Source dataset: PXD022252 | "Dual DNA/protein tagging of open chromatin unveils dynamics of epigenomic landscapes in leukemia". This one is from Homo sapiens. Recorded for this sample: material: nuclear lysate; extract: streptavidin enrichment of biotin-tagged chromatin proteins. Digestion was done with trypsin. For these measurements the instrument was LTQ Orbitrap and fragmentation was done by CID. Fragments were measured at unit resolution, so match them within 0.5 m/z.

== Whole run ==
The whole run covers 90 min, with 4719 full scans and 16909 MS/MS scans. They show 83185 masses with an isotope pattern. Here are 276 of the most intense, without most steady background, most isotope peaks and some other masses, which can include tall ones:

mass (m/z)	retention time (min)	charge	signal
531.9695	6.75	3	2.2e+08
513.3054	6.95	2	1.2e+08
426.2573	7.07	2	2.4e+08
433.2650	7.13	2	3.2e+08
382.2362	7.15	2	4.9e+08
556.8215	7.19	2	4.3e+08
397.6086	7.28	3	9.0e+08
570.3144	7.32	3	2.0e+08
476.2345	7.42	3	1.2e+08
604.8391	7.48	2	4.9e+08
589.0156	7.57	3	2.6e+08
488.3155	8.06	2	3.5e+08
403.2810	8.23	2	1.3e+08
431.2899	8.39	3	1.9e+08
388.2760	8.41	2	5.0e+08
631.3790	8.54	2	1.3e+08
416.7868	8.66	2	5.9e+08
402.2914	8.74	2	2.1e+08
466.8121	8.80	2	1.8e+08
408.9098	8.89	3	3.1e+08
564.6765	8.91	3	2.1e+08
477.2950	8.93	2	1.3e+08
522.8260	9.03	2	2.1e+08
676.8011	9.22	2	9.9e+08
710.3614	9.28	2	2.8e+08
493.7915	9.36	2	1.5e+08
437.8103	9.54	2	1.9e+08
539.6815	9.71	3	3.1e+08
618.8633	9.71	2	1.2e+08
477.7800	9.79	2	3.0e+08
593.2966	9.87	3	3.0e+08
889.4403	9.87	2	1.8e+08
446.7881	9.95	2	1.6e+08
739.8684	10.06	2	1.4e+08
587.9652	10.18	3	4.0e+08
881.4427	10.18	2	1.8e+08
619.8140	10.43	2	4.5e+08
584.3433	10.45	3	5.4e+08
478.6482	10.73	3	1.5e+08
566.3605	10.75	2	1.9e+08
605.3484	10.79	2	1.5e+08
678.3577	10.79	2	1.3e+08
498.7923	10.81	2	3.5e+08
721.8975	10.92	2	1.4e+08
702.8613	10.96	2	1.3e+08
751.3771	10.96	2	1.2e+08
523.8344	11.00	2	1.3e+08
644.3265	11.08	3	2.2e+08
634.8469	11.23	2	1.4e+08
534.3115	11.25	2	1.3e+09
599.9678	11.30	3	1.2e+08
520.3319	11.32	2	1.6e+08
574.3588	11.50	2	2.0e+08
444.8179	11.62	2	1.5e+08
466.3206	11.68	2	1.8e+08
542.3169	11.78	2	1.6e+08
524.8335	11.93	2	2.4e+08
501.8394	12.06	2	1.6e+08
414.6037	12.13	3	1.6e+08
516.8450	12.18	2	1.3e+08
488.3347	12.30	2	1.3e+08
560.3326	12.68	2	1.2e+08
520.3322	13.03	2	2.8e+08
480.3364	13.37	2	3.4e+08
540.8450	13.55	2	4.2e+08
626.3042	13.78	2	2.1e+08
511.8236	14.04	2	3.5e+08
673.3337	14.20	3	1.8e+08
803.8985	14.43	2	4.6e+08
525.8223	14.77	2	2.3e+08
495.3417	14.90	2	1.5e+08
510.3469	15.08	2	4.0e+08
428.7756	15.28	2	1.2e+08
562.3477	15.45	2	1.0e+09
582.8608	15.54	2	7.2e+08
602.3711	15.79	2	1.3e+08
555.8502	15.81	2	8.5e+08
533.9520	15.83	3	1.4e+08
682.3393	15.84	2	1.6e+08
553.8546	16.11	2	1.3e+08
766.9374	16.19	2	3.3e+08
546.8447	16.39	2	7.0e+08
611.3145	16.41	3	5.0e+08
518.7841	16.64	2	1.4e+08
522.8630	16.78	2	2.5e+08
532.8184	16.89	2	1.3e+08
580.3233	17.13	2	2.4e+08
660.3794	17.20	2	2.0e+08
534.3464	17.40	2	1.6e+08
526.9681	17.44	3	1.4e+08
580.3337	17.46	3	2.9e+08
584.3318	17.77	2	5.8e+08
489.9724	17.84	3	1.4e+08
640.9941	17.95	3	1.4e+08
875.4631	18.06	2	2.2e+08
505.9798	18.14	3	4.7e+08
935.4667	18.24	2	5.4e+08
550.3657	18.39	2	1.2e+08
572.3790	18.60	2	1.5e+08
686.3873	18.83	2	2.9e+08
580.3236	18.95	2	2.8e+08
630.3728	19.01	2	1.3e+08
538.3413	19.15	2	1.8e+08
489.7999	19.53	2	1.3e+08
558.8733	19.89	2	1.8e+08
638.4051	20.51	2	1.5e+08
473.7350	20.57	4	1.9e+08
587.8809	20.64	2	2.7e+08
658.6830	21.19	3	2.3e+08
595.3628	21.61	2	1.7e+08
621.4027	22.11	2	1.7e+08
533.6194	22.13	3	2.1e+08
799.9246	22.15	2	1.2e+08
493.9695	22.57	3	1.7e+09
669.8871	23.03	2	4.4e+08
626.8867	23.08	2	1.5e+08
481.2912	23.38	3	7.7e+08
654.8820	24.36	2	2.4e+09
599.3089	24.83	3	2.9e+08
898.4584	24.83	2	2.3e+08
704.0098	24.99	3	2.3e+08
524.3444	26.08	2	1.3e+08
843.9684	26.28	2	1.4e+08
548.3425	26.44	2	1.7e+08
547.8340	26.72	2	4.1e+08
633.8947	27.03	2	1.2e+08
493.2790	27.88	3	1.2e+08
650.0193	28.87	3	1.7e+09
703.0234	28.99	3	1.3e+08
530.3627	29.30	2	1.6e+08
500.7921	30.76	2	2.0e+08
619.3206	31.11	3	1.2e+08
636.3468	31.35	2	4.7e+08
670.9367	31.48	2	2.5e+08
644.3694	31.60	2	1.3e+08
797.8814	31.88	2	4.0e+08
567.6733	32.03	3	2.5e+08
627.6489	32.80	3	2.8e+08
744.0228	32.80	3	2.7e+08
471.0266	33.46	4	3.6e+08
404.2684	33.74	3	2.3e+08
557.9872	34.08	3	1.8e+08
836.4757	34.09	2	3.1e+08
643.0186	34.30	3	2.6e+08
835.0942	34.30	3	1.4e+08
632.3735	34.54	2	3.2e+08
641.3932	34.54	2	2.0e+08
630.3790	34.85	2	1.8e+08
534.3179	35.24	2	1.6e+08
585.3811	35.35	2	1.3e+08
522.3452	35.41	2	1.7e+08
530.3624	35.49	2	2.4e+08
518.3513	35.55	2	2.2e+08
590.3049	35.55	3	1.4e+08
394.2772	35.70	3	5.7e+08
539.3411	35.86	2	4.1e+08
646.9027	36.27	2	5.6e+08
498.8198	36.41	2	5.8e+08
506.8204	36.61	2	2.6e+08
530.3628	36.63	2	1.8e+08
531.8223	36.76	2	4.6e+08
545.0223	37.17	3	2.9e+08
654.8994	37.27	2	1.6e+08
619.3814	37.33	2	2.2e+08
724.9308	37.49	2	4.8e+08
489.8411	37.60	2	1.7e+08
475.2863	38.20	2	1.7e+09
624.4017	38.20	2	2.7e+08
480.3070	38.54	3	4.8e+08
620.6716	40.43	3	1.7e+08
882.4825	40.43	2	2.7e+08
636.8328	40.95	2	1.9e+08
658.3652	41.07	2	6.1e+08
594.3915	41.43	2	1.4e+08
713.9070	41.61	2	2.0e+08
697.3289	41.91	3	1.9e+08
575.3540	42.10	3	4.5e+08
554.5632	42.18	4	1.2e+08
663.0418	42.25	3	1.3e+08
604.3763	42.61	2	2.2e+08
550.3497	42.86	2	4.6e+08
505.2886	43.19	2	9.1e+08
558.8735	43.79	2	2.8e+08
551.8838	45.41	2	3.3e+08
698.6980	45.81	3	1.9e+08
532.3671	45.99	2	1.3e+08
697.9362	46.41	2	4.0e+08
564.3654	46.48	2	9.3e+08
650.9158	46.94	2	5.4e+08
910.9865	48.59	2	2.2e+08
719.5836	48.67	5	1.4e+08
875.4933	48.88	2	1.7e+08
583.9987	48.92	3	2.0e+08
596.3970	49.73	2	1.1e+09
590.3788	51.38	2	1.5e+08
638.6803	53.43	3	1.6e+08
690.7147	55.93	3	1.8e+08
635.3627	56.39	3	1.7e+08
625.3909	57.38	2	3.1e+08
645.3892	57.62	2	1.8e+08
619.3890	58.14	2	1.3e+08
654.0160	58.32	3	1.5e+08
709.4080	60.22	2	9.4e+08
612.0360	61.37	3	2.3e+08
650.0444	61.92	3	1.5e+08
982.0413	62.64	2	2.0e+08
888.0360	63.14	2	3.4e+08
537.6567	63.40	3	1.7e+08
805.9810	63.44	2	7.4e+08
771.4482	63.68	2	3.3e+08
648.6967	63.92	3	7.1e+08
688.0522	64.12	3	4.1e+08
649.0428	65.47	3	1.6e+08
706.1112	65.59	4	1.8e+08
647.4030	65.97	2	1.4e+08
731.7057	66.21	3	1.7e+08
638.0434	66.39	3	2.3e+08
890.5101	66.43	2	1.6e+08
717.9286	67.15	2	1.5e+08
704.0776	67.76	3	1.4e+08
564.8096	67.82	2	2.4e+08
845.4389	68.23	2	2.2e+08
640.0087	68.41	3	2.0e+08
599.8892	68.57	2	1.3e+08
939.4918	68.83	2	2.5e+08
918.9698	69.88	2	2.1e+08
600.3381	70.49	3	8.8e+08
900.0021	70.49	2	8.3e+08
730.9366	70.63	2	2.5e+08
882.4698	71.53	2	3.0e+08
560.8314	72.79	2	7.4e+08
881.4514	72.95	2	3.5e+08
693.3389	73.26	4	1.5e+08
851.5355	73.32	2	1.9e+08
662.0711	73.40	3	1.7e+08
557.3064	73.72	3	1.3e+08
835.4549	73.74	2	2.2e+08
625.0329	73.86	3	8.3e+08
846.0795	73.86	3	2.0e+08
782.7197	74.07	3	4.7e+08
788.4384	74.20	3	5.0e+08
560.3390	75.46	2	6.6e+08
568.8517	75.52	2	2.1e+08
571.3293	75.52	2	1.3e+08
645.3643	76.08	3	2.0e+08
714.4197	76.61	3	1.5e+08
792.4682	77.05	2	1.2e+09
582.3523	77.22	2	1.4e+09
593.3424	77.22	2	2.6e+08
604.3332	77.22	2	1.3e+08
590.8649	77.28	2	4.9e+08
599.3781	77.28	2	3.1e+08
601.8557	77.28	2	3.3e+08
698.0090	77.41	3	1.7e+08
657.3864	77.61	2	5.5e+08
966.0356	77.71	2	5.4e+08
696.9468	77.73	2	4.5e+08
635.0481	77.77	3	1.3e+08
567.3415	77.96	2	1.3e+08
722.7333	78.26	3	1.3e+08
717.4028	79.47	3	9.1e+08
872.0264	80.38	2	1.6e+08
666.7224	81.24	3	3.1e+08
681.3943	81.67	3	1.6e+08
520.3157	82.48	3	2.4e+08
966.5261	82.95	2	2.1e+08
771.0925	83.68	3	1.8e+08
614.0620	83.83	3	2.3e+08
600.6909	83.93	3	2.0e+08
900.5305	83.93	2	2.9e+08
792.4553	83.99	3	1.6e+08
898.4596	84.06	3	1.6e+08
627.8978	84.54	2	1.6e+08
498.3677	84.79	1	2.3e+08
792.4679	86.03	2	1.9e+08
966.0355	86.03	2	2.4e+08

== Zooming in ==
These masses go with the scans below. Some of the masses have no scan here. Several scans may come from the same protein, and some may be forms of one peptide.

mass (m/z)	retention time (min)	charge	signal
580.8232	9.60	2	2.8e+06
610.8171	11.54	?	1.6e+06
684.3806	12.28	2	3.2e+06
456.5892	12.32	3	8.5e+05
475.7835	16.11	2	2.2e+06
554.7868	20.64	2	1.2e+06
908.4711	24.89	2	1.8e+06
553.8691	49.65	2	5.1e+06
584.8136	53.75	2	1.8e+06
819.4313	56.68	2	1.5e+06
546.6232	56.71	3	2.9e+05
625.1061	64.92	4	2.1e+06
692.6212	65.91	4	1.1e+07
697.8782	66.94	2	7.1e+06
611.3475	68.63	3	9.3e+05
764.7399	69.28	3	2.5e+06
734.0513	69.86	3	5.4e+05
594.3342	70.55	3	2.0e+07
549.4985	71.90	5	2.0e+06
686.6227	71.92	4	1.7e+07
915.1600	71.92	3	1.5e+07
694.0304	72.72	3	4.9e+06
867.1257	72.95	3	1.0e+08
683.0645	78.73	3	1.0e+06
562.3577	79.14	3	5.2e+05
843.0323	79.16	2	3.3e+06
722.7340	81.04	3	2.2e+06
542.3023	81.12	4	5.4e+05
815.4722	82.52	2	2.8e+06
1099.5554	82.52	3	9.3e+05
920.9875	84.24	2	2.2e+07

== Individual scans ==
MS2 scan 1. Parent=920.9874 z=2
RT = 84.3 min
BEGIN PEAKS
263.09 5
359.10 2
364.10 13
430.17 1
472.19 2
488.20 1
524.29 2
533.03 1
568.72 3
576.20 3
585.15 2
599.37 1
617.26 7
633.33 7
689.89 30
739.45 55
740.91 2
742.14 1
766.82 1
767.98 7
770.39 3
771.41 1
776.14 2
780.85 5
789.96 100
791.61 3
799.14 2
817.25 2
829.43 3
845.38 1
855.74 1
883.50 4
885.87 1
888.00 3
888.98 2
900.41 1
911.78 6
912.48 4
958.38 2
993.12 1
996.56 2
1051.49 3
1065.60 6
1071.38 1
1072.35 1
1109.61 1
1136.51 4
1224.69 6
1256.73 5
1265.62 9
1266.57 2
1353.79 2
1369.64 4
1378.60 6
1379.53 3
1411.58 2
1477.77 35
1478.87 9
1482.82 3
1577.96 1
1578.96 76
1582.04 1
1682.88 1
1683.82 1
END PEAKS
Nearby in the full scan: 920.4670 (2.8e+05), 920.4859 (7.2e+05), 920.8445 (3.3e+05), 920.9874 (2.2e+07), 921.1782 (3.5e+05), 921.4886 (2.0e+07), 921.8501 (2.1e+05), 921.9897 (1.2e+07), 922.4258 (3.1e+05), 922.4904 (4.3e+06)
Fragment matches:
263.09  y2
364.10  y3
576.20  y5
817.25  b6
1065.60  b8
1136.51  b9
1265.62  b10
1266.57  b10 M+1
1378.60  b11
1379.53  b11 M+1
1411.58  y13
1477.77  b12
1478.87  b12 M+1
1578.96  b13
Assignment: (+229.16)-SIAANMTFAEIVTPF - 99%
Protein: DNA-directed RNA polymerase II subunit RPB1 (POLR2A, P24928)

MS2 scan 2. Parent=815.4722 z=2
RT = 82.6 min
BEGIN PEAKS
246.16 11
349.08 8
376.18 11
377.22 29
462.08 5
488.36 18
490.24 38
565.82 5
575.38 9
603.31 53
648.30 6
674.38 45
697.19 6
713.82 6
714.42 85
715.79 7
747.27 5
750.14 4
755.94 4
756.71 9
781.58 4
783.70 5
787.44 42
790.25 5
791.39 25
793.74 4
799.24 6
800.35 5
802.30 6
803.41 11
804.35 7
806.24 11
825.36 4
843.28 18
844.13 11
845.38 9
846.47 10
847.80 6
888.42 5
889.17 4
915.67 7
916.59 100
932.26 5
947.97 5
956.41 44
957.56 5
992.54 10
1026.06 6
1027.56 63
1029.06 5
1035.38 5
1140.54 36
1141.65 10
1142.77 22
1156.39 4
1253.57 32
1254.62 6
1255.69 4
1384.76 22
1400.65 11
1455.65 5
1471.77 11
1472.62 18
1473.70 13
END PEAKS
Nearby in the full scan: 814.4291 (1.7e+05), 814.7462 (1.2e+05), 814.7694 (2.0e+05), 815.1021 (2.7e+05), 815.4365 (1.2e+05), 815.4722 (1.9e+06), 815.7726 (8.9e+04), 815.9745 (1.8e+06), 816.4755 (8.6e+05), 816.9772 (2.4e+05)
Fragment matches:
246.16  y2
377.22  b1
488.36  y4
490.24  b2
575.38  a3
603.31  b3
674.38  b4
714.42  y6
787.44  b5
806.24  precursor-H2O++
825.36  y7-H2O
843.28  y7
844.13  y7 M+1
916.59  b6
956.41  y8
957.56  y8 M+1
1027.56  y9
1140.54  y10
1141.65  y10 M+1
1142.77  b8
1253.57  y11
1254.62  y11 M+1
1255.69  b9
1384.76  b10
1455.65  b11
Assignment: (+229.16)-FLLALEPELEAR - 99%
Protein: Dolichyl-diphosphooligosaccharide--protein glycosyltransferase subunit 1 (RPN1, P04843)

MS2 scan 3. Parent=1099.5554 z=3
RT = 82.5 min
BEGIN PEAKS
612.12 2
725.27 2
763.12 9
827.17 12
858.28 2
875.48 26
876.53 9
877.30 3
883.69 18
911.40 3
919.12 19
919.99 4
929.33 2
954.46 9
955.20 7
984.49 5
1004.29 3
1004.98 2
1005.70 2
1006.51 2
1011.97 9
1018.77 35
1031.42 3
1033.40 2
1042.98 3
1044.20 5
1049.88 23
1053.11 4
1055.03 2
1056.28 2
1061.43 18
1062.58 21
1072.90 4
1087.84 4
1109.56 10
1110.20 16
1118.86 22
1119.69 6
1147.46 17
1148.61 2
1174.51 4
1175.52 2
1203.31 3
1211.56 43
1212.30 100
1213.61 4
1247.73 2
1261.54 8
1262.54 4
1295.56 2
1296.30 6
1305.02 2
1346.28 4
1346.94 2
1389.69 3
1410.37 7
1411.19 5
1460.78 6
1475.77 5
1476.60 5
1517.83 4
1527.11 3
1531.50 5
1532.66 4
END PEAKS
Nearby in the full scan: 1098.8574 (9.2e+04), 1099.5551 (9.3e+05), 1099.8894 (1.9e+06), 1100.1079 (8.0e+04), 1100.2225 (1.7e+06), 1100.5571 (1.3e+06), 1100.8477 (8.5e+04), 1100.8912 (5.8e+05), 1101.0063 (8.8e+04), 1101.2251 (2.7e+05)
Fragment matches:
763.12  b12++
827.17  b14++
875.48  y8
876.53  y8 M+1
883.69  b15++
919.12  b16++
954.46  b17++
1018.77  b18++
1061.43  y10
1109.56  b20-H2O++
1118.86  b20++
1147.46  b21++
1174.51  y11
1175.52  y11 M+1
1211.56  b22++
1212.30  y24++
1247.73  y25++
1261.54  y12
1262.54  y12 M+1
1346.28  b25++
1389.69  y13
1410.37  b26++
1475.77  b27++
Assignment: (+229.16)-FNQAIAHPGEMVGALAAQSLGEPATQMTLN - 99%
Protein: DNA-directed RNA polymerase II subunit RPB1 (POLR2A, P24928)

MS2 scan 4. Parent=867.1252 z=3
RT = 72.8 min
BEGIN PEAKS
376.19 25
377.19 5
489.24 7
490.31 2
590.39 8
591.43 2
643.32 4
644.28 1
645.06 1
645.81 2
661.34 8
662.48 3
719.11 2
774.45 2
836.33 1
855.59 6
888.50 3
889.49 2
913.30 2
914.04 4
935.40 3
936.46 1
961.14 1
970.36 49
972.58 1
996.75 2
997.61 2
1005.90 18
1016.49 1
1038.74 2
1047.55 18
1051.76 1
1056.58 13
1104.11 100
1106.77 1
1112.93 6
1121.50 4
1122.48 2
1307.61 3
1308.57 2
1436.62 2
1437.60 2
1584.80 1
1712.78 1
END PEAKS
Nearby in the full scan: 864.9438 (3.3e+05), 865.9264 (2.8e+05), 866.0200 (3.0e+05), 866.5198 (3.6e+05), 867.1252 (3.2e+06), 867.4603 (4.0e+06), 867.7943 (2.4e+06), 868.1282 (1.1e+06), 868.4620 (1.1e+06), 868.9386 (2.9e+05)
Fragment matches:
376.19  y1
377.19  y1 M+1
489.24  y2
490.31  y2 M+1
590.39  y3
591.43  y3 M+1
643.32  y4-H2O
644.28  y4-H2O M+1
661.34  y4
662.48  y4 M+1
719.11  b12++
774.45  y5
888.50  y6
889.49  y6 M+1
935.40  b7
936.46  b7 M+1
970.36  b16++
1005.90  b17++
1104.11  y19++
1121.50  b9
1122.48  b9 M+1
1307.61  b11
1308.57  b11 M+1
1436.62  b12
1437.60  b12 M+1
Assignment: (+229.16)-YGEDGLAGESVEFQNLATLK(+229.16) - 99%
Protein: DNA-directed RNA polymerase II subunit RPB1 (POLR2A, P24928)

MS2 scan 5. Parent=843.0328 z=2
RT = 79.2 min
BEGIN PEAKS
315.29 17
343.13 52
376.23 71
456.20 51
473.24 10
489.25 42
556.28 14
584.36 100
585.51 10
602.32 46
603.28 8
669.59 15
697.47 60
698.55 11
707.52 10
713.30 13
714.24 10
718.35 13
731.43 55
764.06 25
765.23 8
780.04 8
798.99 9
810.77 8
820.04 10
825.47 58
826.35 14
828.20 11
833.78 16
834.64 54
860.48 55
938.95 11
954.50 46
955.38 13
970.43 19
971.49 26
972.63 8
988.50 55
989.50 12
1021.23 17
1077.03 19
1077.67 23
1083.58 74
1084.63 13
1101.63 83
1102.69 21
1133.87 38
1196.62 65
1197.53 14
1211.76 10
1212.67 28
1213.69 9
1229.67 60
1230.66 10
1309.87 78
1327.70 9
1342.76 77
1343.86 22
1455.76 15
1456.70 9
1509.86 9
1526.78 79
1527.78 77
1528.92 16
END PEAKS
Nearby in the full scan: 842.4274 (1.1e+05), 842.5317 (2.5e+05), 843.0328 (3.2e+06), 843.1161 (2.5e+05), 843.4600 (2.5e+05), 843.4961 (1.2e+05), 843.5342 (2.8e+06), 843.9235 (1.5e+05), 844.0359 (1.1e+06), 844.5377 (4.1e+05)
Fragment matches:
315.29  a1
343.13  b1
376.23  y1
456.20  b2
489.25  y2
556.28  a3
584.36  b3
585.51  b3 M+1
602.32  y3
603.28  y3 M+1
697.47  b4
698.55  b4 M+1
731.43  y4
825.47  b5
826.35  b5 M+1
833.78  precursor-H2O++
860.48  y5
954.50  b6
955.38  b6 M+1
971.49  y6-NH3
972.63  y6-NH3 M+1
988.50  y6
989.50  y6 M+1
1083.58  b7
1101.63  y7
1102.69  y7 M+1
1196.62  b8
1197.53  b8 M+1
1211.76  y8-H2O
1212.67  y8-NH3
1213.69  y8-NH3 M+1
1229.67  y8
1230.66  y8 M+1
1309.87  b9
1342.76  y9
1343.86  y9 M+1
Assignment: (+229.16)-LLQLQEELLK(+229.16) - 99%
Protein: FACT complex subunit SPT16 (SUPT16H, Q9Y5B9)

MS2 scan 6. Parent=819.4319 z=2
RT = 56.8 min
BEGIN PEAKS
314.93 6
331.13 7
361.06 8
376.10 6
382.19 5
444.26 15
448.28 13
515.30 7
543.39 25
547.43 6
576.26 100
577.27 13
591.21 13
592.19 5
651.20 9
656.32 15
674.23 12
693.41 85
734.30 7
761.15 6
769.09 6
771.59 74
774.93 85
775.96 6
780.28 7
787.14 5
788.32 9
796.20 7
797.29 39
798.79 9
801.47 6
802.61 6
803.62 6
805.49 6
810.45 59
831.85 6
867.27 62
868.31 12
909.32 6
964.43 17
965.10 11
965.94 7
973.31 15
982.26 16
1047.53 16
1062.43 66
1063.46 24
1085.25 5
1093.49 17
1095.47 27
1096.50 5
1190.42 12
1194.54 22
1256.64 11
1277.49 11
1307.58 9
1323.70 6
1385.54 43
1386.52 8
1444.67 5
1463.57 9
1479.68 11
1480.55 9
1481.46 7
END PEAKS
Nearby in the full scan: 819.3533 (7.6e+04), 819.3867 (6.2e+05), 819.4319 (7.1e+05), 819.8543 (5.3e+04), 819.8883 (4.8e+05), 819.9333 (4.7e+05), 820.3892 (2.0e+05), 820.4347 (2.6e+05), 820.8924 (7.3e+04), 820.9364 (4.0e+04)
Fragment matches:
331.13  b1
361.06  y3
444.26  b2
515.30  a3
543.39  b3
591.21  y5
592.19  y5 M+1
656.32  b4
771.59  b5
810.45  precursor-H2O++
867.27  y7
868.31  y7 M+1
964.43  y8-H2O
982.26  y8
1047.53  b7
1095.47  y9
1096.50  y9 M+1
1194.54  y10
1277.49  b9
1307.58  y11
1463.57  b11
Assignment: (+229.16)-TLVLDFETEGER - 99%
Protein: Zinc finger protein 318 (ZNF318, Q5VUA4)

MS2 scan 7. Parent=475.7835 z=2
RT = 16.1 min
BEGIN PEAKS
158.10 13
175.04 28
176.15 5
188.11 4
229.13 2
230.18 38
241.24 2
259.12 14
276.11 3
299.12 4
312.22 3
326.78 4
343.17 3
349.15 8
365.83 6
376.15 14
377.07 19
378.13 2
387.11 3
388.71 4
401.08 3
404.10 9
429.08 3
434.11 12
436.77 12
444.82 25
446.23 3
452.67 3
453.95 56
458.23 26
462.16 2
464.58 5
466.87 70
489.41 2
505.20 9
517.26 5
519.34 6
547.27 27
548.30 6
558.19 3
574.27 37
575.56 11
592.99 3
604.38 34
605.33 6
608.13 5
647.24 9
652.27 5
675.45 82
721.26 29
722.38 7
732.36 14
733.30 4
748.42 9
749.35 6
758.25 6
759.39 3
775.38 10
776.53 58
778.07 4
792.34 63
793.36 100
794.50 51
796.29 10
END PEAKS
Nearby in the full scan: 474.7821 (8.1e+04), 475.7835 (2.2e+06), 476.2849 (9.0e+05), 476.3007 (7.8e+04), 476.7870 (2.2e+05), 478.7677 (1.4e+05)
Fragment matches:
158.10  y1-NH3
175.04  y1
259.12  y2-NH3 or y5++
276.11  y2
349.15  a1
377.07  b1
378.13  b1 M+1
387.11  y4-NH3
404.10  y4
434.11  b2
466.87  precursor-H2O++
517.26  y5
519.34  a3
547.27  b3
548.30  b3 M+1
574.27  y6
604.38  b4
605.33  b4 M+1
675.45  b5
748.42  a6
776.53  b6
Assignment: (+229.16)-FGLGATR - 98%
Protein: Protein C-mannosyl-transferase DPY19L3 (DPY19L3, Q6ZPD9)

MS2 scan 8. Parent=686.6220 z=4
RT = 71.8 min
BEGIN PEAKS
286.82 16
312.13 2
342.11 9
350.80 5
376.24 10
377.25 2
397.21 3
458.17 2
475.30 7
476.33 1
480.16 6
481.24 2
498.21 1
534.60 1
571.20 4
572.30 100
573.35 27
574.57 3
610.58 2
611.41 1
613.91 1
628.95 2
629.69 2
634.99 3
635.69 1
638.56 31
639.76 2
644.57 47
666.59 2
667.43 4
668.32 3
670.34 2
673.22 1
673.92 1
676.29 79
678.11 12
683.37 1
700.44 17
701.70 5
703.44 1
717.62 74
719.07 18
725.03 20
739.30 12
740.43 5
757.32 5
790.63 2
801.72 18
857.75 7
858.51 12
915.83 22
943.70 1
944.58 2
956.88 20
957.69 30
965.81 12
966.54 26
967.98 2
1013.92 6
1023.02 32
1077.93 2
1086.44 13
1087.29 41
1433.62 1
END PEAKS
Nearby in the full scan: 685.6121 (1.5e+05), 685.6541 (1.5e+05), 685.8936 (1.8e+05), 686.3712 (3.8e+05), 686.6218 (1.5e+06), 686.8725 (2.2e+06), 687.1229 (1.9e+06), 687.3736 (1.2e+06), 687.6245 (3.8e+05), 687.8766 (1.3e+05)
Fragment matches:
286.82  y3++
350.80  y4++
376.24  y1
377.25  y1 M+1
475.30  y2
476.33  y2 M+1
572.30  y3
573.35  y3 M+1
700.44  y4
717.62  b10++
801.72  b12++
857.75  b13++
915.83  b14++
956.88  b15-H2O++
965.81  b15++
1086.44  b17++
1433.62  b10
Assignment: (+229.16)-DNDFIYHEAVPALDTLQPVK(+229.16) - 99%
Protein: Tyrosine-protein phosphatase non-receptor type 23 (PTPN23, Q9H3S7)

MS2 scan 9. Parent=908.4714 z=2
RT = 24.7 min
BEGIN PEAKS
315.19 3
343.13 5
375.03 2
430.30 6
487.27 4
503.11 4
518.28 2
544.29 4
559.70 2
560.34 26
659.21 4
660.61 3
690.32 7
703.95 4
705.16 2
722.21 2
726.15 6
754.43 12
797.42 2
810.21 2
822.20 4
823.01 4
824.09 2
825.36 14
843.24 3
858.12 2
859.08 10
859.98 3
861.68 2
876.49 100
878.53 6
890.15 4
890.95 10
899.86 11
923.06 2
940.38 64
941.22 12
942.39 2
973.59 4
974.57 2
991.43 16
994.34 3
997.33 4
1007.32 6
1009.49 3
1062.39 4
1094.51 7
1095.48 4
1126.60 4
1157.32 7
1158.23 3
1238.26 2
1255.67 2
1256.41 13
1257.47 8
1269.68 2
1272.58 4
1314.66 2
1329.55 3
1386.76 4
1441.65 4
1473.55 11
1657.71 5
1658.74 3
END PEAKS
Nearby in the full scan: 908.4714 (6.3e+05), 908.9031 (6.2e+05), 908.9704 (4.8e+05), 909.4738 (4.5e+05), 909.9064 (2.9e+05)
Fragment matches:
315.19  a1
343.13  b1
430.30  b2
487.27  b3
544.29  b4
690.32  y6
754.43  b6
825.36  b7
876.49  y8
940.38  b8
941.22  b8 M+1
991.43  y9
1062.39  y10
1126.60  b10
1272.58  y12
1329.55  y13
1386.76  y14
1441.65  b13
1473.55  y15
Assignment: (+229.16)-LSGGPLAN(+0.98)GENSNLSR - 99%
Protein: Zinc finger protein 318 (ZNF318, Q5VUA4)

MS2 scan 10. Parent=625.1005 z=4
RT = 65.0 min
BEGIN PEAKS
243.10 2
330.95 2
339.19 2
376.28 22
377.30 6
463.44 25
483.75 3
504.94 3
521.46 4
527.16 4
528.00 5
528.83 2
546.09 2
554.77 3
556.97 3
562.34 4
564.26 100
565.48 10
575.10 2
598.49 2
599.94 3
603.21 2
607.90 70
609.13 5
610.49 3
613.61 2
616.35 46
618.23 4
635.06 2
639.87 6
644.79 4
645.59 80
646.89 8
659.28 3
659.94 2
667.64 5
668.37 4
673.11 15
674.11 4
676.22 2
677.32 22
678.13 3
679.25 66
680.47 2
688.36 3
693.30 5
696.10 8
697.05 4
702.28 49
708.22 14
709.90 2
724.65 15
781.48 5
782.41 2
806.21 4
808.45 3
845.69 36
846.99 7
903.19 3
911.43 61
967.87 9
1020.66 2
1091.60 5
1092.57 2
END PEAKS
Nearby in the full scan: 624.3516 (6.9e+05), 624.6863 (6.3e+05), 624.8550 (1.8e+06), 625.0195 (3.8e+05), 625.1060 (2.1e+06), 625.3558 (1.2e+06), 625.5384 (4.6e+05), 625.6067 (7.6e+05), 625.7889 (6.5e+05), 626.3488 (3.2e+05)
Fragment matches:
376.28  y1
377.30  y1 M+1
463.44  y2
564.26  y3
616.35  a4
677.32  y4
678.13  y4 M+1
696.10  y10++
724.65  b11++
781.48  b12++
808.45  y5
845.69  b13++
911.43  b14++
967.87  b15++
Assignment: (+229.16)-TSEPLHNVQVLNQMITSK(+229.16) - 99%
Protein: Mitotic checkpoint serine/threonine-protein kinase BUB1 (BUB1, O43683)

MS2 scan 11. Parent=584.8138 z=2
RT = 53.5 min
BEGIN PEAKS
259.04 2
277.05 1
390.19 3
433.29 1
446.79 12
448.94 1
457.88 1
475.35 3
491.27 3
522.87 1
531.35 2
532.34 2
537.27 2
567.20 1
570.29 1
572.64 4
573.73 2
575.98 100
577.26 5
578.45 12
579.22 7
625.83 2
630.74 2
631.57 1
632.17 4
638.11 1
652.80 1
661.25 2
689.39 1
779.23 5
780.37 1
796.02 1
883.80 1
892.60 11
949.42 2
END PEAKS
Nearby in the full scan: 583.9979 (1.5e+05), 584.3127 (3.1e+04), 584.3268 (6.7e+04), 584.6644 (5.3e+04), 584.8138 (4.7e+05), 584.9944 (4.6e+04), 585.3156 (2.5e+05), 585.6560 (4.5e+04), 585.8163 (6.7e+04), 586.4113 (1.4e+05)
Fragment matches:
390.19  y4
537.27  y5
575.98  precursor-H2O++
632.17  b4
779.23  b5
780.37  b5 M+1
892.60  b6
949.42  b7
Assignment: (+229.16)-MAVTFIGNS - 99%
Protein: Tubulin beta chain (TUBB, P07437)

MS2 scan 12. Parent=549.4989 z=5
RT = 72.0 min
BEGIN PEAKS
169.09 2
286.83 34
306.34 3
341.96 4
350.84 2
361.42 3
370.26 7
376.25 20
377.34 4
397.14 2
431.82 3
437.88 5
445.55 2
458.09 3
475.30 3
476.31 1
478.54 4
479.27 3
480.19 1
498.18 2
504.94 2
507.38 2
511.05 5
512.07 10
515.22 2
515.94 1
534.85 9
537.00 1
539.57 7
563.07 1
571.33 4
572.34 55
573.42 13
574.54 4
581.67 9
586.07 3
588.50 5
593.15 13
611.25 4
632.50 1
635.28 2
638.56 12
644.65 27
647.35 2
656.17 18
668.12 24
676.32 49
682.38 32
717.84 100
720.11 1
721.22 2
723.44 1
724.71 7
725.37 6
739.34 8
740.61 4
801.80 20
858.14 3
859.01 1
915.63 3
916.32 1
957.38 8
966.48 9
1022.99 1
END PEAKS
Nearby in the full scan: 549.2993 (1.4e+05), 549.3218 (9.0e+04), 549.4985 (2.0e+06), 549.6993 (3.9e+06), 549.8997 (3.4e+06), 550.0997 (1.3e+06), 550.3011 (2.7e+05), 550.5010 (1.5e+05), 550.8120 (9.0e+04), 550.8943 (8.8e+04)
Same neutral mass as scan 8, at another charge and at about the same time. Shared peaks include scan 8's b12++, b13++, b14++, y1, y2, y3, y3++ and y4++.
Fragment matches:
286.83  y3++
350.84  y4++
376.25  y1
377.34  y1 M+1
475.30  y2
476.31  y2 M+1
572.34  y3
573.42  y3 M+1
656.17  y10++
668.12  b9++
682.38  y4-H2O
717.84  b10++
801.80  b12++
858.14  b13++
915.63  b14++
Assignment: (+229.16)-DNDFIYHEAVPALDTLQPVK(+229.16) - 99%
Protein: Tyrosine-protein phosphatase non-receptor type 23 (PTPN23, Q9H3S7)

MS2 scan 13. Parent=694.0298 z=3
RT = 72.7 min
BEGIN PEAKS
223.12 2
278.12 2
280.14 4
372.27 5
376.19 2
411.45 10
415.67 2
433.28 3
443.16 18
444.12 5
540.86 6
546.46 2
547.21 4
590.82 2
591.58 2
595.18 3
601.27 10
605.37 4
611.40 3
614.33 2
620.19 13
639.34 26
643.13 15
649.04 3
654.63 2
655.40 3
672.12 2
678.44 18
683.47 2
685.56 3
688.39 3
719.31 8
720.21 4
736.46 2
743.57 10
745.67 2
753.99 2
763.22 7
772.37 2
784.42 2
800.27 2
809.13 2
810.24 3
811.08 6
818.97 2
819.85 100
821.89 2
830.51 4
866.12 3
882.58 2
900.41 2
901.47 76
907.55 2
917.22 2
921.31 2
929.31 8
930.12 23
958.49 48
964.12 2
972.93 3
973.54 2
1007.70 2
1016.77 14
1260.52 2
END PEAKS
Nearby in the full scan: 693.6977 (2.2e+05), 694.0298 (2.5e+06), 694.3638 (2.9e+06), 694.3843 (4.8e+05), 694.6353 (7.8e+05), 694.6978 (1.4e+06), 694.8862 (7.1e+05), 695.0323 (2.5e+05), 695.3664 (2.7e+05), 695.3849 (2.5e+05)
Fragment matches:
223.12  y2
280.14  y3
411.45  b3++
443.16  y4
444.12  y4 M+1
643.13  y6
719.31  b9++
772.37  y7
819.85  b11++
900.41  y9
901.47  b12++ or b4-NH3
929.31  b13++
958.49  b14++
Assignment: (+229.16)-SFK(+229.16)PDFGAESIYGGF - 99%
Protein: Coatomer subunit beta' (COPB2, P35606)

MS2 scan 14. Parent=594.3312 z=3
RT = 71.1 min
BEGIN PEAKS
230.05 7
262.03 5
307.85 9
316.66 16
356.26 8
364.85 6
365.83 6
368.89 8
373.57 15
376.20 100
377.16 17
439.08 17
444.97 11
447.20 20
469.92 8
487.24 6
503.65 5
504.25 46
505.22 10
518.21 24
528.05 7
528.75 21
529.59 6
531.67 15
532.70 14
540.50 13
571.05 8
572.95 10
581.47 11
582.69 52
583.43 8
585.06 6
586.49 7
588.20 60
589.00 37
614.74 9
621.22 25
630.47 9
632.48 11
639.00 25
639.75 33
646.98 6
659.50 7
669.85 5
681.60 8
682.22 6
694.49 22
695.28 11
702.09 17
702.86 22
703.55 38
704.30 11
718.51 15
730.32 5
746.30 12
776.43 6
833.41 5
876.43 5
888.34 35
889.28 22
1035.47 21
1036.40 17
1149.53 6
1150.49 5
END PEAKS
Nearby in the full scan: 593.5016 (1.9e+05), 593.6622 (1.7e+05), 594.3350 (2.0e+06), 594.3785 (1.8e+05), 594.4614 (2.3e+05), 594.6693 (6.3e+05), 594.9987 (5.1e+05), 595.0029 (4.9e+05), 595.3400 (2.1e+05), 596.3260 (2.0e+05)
Fragment matches:
316.66  y3++
373.57  y4++
376.20  y1
377.16  y1 M+1
444.97  b5++
447.20  y5++
487.24  y2-NH3
504.25  y2
505.22  y2 M+1
518.21  b6++
540.50  y6++
588.20  precursor-H2O+++
630.47  b8-H2O++
639.75  b8++
694.49  b9-H2O++
703.55  b9++
746.30  y4
876.43  y5-NH3
888.34  b5
889.28  b5 M+1
1035.47  b6
1036.40  b6 M+1
1149.53  b7
1150.49  b7 M+1
Assignment: (+229.16)-VMIEWFNQQK(+229.16) - 99%
Protein: Tigger transposable element-derived protein 2 (TIGD2, Q4W5G0)

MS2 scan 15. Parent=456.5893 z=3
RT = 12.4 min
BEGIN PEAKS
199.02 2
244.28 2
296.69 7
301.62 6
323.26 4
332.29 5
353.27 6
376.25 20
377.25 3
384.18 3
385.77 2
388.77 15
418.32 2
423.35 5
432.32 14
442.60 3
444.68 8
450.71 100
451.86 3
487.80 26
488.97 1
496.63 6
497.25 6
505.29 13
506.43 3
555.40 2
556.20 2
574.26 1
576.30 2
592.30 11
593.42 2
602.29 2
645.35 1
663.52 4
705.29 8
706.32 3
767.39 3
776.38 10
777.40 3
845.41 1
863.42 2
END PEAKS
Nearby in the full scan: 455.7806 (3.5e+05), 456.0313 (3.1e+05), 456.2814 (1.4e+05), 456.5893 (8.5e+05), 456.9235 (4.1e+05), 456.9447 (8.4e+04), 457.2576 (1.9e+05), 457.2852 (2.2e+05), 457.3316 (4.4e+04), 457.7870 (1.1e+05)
Fragment matches:
296.69  y3++
323.26  y4-H2O++
332.29  y4++
353.27  b4++
376.25  y1
377.25  b1
388.77  b5++
432.32  y6++ or b6++
450.71  precursor-H2O+++
505.29  y2 or b2
576.30  b3
592.30  y3
593.42  y3 M+1
705.29  b4
706.32  b4 M+1
776.38  b5
777.40  b5 M+1
Assignment: (+229.16)-FQAEASEK(+229.16) - 99%
Protein: Melanoma-associated antigen D2 (MAGED2, Q9UNF1)

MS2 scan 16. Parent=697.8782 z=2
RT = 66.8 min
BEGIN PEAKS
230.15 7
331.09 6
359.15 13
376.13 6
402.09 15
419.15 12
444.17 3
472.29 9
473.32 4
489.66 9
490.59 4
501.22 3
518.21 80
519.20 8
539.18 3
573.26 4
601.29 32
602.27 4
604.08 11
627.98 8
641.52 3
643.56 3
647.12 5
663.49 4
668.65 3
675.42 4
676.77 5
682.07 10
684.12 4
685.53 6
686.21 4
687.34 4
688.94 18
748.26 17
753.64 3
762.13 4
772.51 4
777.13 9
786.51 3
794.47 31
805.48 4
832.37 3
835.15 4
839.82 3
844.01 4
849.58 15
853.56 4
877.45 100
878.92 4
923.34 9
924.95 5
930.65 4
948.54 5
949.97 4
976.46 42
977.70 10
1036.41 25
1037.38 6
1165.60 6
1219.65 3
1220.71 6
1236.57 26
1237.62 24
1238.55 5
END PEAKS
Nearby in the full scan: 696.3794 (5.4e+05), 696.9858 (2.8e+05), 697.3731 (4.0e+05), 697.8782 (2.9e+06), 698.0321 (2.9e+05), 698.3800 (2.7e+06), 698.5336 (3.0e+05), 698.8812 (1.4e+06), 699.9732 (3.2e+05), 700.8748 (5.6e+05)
Fragment matches:
331.09  a1
359.15  b1
402.09  y3-NH3
419.15  y3
444.17  a2
472.29  b2
473.32  b2 M+1
501.22  y4-NH3
518.21  y4
519.20  y4 M+1
573.26  a3
601.29  b3
602.27  b3 M+1
688.94  precursor-H2O++
748.26  b4
794.47  y6
877.45  b5
923.34  y7
976.46  b6
1036.41  y8
1037.38  y8 M+1
1220.71  b8
Assignment: (+229.16)-ELEFEVPFR - 99%
Protein: FACT complex subunit SPT16 (SUPT16H, Q9Y5B9)

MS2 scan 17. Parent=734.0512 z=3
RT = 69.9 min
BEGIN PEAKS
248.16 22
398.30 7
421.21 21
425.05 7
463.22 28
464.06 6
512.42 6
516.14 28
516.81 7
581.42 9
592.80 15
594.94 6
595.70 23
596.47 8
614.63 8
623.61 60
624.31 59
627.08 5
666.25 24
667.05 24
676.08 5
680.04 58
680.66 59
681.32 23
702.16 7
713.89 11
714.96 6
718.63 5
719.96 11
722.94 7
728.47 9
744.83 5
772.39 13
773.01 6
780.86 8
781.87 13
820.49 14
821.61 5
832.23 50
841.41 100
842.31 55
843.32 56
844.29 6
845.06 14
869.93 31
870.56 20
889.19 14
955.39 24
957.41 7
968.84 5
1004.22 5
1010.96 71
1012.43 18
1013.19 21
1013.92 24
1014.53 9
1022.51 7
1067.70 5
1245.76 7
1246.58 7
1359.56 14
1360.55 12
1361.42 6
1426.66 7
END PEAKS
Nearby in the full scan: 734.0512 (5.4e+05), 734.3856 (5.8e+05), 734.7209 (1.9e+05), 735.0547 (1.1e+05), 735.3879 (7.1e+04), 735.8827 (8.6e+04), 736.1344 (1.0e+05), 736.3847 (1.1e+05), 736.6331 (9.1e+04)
Fragment matches:
421.21  y7++
516.14  y4
595.70  b9++
623.61  y11++ or b10++
667.05  y12++
680.66  b11++
719.96  b12-H2O++
841.41  y7
842.31  y7 M+1
843.32  b14++
955.39  b7
957.41  y17++
1013.92  b17++
1245.76  y11
1359.56  b11
1360.55  b11 M+1
Assignment: (+229.16)-GTEDITSPHGIPLDLLDR plus a sodium ion in place of a proton (+21.982 Da), site not determined - 90%
Protein: RuvB-like 1 (RUVBL1, Q9Y265)

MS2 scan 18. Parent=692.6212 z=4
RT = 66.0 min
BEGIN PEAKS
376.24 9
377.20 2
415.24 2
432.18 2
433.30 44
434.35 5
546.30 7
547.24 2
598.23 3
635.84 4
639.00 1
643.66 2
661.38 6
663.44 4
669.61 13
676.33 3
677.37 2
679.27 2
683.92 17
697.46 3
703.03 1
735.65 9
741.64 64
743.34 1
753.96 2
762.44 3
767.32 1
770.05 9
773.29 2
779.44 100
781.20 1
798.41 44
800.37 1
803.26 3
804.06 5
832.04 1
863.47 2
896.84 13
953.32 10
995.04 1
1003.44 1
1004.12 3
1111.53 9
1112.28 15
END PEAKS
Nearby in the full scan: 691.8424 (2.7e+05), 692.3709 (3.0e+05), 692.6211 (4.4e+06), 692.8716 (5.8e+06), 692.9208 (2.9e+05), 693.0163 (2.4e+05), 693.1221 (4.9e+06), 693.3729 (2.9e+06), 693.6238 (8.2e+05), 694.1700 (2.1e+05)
Fragment matches:
376.24  y1
377.20  y1 M+1
433.30  y2
434.35  y2 M+1
546.30  y3
547.24  y3 M+1
661.38  y4
669.61  b15+++
735.65  b17-H2O+++ or b17-NH3+++
741.64  b17+++
753.96  b10++
762.44  y5
779.44  b18+++
798.41  b19+++
803.26  b11++
896.84  b13++
953.32  b14++
1111.53  b17++
Assignment: (+229.16)-RHTDVQFYTEVGEITTDLGK(+229.16) - 99%
Protein: FACT complex subunit SPT16 (SUPT16H, Q9Y5B9)

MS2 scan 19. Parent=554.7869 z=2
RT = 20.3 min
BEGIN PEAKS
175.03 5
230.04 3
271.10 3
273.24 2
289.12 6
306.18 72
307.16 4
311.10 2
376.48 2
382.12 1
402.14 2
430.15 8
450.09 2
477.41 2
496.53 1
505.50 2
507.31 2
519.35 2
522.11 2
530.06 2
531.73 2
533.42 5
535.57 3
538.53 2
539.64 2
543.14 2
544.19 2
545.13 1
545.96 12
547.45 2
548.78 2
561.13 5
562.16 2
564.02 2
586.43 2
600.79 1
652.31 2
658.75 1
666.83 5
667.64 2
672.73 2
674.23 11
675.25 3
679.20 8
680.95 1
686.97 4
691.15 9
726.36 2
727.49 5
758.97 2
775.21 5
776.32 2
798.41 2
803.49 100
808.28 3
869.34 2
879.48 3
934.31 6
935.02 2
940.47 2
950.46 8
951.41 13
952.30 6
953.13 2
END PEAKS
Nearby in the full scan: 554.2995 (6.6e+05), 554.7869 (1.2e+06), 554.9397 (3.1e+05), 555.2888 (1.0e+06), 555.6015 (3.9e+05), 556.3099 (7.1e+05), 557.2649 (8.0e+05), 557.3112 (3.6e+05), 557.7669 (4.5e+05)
Fragment matches:
175.03  y1
289.12  y2-NH3
306.18  y2
402.14  a2
430.15  b2
545.96  precursor-H2O++
561.13  b3
562.16  b3 M+1
674.23  b4
675.25  b4 M+1
679.20  y5
803.49  b5
808.28  y6
934.31  b6
Assignment: (+229.16)-AEMLEMR - 85%
Protein: Microtubule cross-linking factor 2 (MTCL2, O94964)

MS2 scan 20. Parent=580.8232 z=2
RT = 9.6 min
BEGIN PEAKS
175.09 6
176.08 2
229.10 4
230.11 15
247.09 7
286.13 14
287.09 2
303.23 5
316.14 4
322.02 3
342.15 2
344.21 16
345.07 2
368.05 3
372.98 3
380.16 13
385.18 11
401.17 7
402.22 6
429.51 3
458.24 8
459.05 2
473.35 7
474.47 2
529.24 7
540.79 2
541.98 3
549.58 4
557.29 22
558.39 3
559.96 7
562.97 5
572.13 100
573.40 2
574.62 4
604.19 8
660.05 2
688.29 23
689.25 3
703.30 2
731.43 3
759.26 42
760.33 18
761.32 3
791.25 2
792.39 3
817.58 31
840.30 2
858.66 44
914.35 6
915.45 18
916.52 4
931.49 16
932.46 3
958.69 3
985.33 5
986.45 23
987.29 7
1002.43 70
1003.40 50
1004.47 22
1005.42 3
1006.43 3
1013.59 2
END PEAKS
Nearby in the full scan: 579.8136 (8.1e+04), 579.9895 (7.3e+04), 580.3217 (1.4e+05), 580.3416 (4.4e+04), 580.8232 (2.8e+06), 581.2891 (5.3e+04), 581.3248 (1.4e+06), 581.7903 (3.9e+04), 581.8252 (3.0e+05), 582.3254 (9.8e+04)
Fragment matches:
175.09  y1
229.10  y2-NH3
286.13  y3-NH3
303.23  y3
316.14  a1
344.21  b1
385.18  y4-NH3
401.17  b2
402.22  y4
458.24  b3
459.05  b3 M+1
473.35  y5
474.47  y5 M+1
529.24  a4
557.29  b4
558.39  b4 M+1
572.13  precursor-H2O++
604.19  y6
688.29  b5
689.25  b5 M+1
703.30  y7
759.26  b6
760.33  y8
761.32  y8 M+1
817.58  y9
915.45  b8
916.52  b8 M+1
986.45  b9
987.29  b9 M+1
Assignment: (+229.16)-NGGVMAVGAR - 99%
Protein: Translational activator of cytochrome c oxidase 1 (TACO1, Q9BSH4)

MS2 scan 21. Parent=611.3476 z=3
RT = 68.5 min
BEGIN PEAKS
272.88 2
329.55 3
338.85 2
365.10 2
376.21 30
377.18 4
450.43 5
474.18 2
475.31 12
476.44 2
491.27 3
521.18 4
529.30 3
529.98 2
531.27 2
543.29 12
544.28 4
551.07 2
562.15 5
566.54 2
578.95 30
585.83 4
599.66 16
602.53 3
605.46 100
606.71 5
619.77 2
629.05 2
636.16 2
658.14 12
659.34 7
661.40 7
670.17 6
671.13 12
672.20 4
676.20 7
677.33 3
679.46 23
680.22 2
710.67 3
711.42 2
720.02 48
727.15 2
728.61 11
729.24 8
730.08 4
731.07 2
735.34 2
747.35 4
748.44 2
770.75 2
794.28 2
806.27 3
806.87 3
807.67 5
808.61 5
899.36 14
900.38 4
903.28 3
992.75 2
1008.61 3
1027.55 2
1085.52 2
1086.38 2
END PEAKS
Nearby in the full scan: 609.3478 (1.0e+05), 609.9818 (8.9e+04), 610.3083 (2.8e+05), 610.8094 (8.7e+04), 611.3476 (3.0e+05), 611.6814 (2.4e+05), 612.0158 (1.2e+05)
Fragment matches:
376.21  y1
377.18  y1 M+1
475.31  y2
476.44  y2 M+1
543.29  b7++
562.15  y3
578.95  b8++
605.46  precursor-H2O+++
658.14  y4-H2O
676.20  y4
677.33  y4 M+1
679.46  b10++
720.02  b11-H2O++
728.61  b11++
747.35  y5
748.44  y5 M+1
899.36  b6
900.38  b6 M+1
1085.52  b7
1086.38  b7 M+1
Assignment: (+229.16)-AQLVEEWANSVK(+229.16) - 99%
Protein: Neuroserpin (SERPINI1, Q99574)

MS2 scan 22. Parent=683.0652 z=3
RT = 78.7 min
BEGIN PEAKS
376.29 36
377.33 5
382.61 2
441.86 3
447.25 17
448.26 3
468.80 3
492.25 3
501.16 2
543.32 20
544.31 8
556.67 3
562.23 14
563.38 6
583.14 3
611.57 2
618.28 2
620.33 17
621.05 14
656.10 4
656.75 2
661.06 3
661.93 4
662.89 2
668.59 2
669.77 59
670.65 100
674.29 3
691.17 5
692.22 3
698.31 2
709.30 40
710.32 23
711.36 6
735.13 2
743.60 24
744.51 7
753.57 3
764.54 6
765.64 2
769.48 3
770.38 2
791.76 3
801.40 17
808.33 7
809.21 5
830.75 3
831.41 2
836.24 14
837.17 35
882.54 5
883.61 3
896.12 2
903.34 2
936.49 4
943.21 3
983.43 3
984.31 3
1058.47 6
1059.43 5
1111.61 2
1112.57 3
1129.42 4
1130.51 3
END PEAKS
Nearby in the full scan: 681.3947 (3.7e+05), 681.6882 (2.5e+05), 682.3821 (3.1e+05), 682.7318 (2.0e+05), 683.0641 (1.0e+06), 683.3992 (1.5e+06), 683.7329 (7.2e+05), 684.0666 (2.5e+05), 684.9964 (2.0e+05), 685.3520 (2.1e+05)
Fragment matches:
376.29  y1
377.33  y1 M+1
447.25  y2
448.26  y2 M+1
543.32  b3
544.31  b3 M+1
562.23  y3
563.38  y3 M+1
620.33  b9++
669.77  b10++
709.30  y4
710.32  y4 M+1
743.60  b11++
769.48  b5
770.38  b5 M+1
801.40  b12++
808.33  y5
809.21  y5 M+1
836.24  b13++
882.54  b6
883.61  b6 M+1
936.49  y6
983.43  b7
1111.61  b8
Assignment: (+229.16)-LTVPELTQQVFDAK(+229.16) - 99%
Protein: Tubulin beta chain (TUBB, P07437)

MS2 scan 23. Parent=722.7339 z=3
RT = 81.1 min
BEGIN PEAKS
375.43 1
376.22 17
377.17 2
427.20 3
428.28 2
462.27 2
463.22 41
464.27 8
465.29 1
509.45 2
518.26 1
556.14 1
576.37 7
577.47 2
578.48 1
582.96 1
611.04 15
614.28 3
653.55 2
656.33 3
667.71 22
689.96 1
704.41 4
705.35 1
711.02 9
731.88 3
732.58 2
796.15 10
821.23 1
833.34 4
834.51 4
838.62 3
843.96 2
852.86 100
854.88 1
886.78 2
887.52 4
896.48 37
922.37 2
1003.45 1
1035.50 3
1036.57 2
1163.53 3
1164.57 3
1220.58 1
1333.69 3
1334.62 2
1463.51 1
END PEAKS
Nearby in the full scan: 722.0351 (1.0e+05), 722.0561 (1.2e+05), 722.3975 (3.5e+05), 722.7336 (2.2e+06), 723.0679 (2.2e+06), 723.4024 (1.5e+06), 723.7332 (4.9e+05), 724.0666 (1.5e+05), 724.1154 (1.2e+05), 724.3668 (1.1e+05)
Fragment matches:
376.22  y1
377.17  y1 M+1
463.22  y2
464.27  y2 M+1
576.37  y3
577.47  y3 M+1
611.04  b9++
667.71  b10++
704.41  y4
705.35  y4 M+1
731.88  b11++
796.15  b12++ or y12++
833.34  y5
852.86  b13++
922.37  b6
1035.50  b7
1036.57  b7 M+1
1163.53  b8
1220.58  b9
1333.69  b10
1334.62  b10 M+1
Assignment: (+229.16)-MLTDMTLQGIEQISK(+229.16) - 99%
Protein: DNA-directed RNA polymerase II subunit RPB1 (POLR2A, P24928)

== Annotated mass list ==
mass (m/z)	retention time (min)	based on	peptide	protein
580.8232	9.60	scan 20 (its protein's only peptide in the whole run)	(+229.16)-NGGVMAVGAR	TACO1 (rests on one peptide)
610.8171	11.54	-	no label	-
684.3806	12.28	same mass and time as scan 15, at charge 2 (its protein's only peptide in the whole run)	(+229.16)-FQAEASEK(+229.16)	MAGED2 (rests on one peptide)
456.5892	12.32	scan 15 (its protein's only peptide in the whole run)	(+229.16)-FQAEASEK(+229.16)	MAGED2 (rests on one peptide)
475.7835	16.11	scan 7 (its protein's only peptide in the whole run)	(+229.16)-FGLGATR	DPY19L3 (rests on one peptide)
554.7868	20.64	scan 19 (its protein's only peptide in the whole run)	(+229.16)-AEMLEMR	MTCL2 (rests on one peptide)
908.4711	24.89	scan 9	(+229.16)-LSGGPLAN(+0.98)GENSNLSR	ZNF318
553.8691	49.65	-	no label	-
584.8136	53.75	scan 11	(+229.16)-MAVTFIGNS	TUBB
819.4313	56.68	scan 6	(+229.16)-TLVLDFETEGER	ZNF318
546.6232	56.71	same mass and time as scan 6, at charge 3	(+229.16)-TLVLDFETEGER	ZNF318
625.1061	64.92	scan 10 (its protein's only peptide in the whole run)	(+229.16)-TSEPLHNVQVLNQMITSK(+229.16)	BUB1 (rests on one peptide)
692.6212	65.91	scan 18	(+229.16)-RHTDVQFYTEVGEITTDLGK(+229.16)	SUPT16H
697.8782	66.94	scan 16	(+229.16)-ELEFEVPFR	SUPT16H
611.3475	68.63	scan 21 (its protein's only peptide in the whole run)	(+229.16)-AQLVEEWANSVK(+229.16)	SERPINI1 (rests on one peptide)
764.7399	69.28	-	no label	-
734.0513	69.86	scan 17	(+229.16)-GTEDITSPHGIPLDLLDR + a sodium ion in place of a proton (+21.982 Da) (site open)	RUVBL1
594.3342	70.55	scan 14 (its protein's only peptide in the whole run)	(+229.16)-VMIEWFNQQK(+229.16)	TIGD2 (rests on one peptide)
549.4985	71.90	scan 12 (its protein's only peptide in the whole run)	(+229.16)-DNDFIYHEAVPALDTLQPVK(+229.16)	PTPN23 (rests on one peptide)
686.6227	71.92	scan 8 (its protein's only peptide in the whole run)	(+229.16)-DNDFIYHEAVPALDTLQPVK(+229.16)	PTPN23 (rests on one peptide)
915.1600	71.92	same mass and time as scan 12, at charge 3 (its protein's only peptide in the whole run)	(+229.16)-DNDFIYHEAVPALDTLQPVK(+229.16)	PTPN23 (rests on one peptide)
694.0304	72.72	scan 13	(+229.16)-SFK(+229.16)PDFGAESIYGGF	COPB2
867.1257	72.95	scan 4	(+229.16)-YGEDGLAGESVEFQNLATLK(+229.16)	POLR2A
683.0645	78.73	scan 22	(+229.16)-LTVPELTQQVFDAK(+229.16)	TUBB
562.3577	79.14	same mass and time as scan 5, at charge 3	(+229.16)-LLQLQEELLK(+229.16)	SUPT16H
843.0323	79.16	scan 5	(+229.16)-LLQLQEELLK(+229.16)	SUPT16H
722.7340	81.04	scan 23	(+229.16)-MLTDMTLQGIEQISK(+229.16)	POLR2A
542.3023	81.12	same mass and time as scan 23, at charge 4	(+229.16)-MLTDMTLQGIEQISK(+229.16)	POLR2A
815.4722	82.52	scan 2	(+229.16)-FLLALEPELEAR	RPN1
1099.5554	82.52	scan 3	(+229.16)-FNQAIAHPGEMVGALAAQSLGEPATQMTLN	POLR2A
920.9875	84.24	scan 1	(+229.16)-SIAANMTFAEIVTPF	POLR2A

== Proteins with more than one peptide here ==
- Scans 1, 3, 4 and 23: 4 peptides of DNA-directed RNA polymerase II subunit RPB1 (POLR2A, P24928). These scans cover residues 383-397, 891-910, 1076-1105 and 1292-1306 of its 1970 residues.
- Scans 5, 16 and 18: 3 peptides of FACT complex subunit SPT16 (SUPT16H, Q9Y5B9). These scans cover residues 305-314, 734-753 and 794-802 of its 1047 residues.
- Scans 6 and 9: 2 peptides of Zinc finger protein 318 (ZNF318, Q5VUA4). These scans cover residues 1591-1606 and 2078-2089 of its 2279 residues.
- Scans 11 and 22: 2 peptides of Tubulin beta chain (TUBB, P07437). These scans cover residues 284-297 and 363-371 of its 444 residues.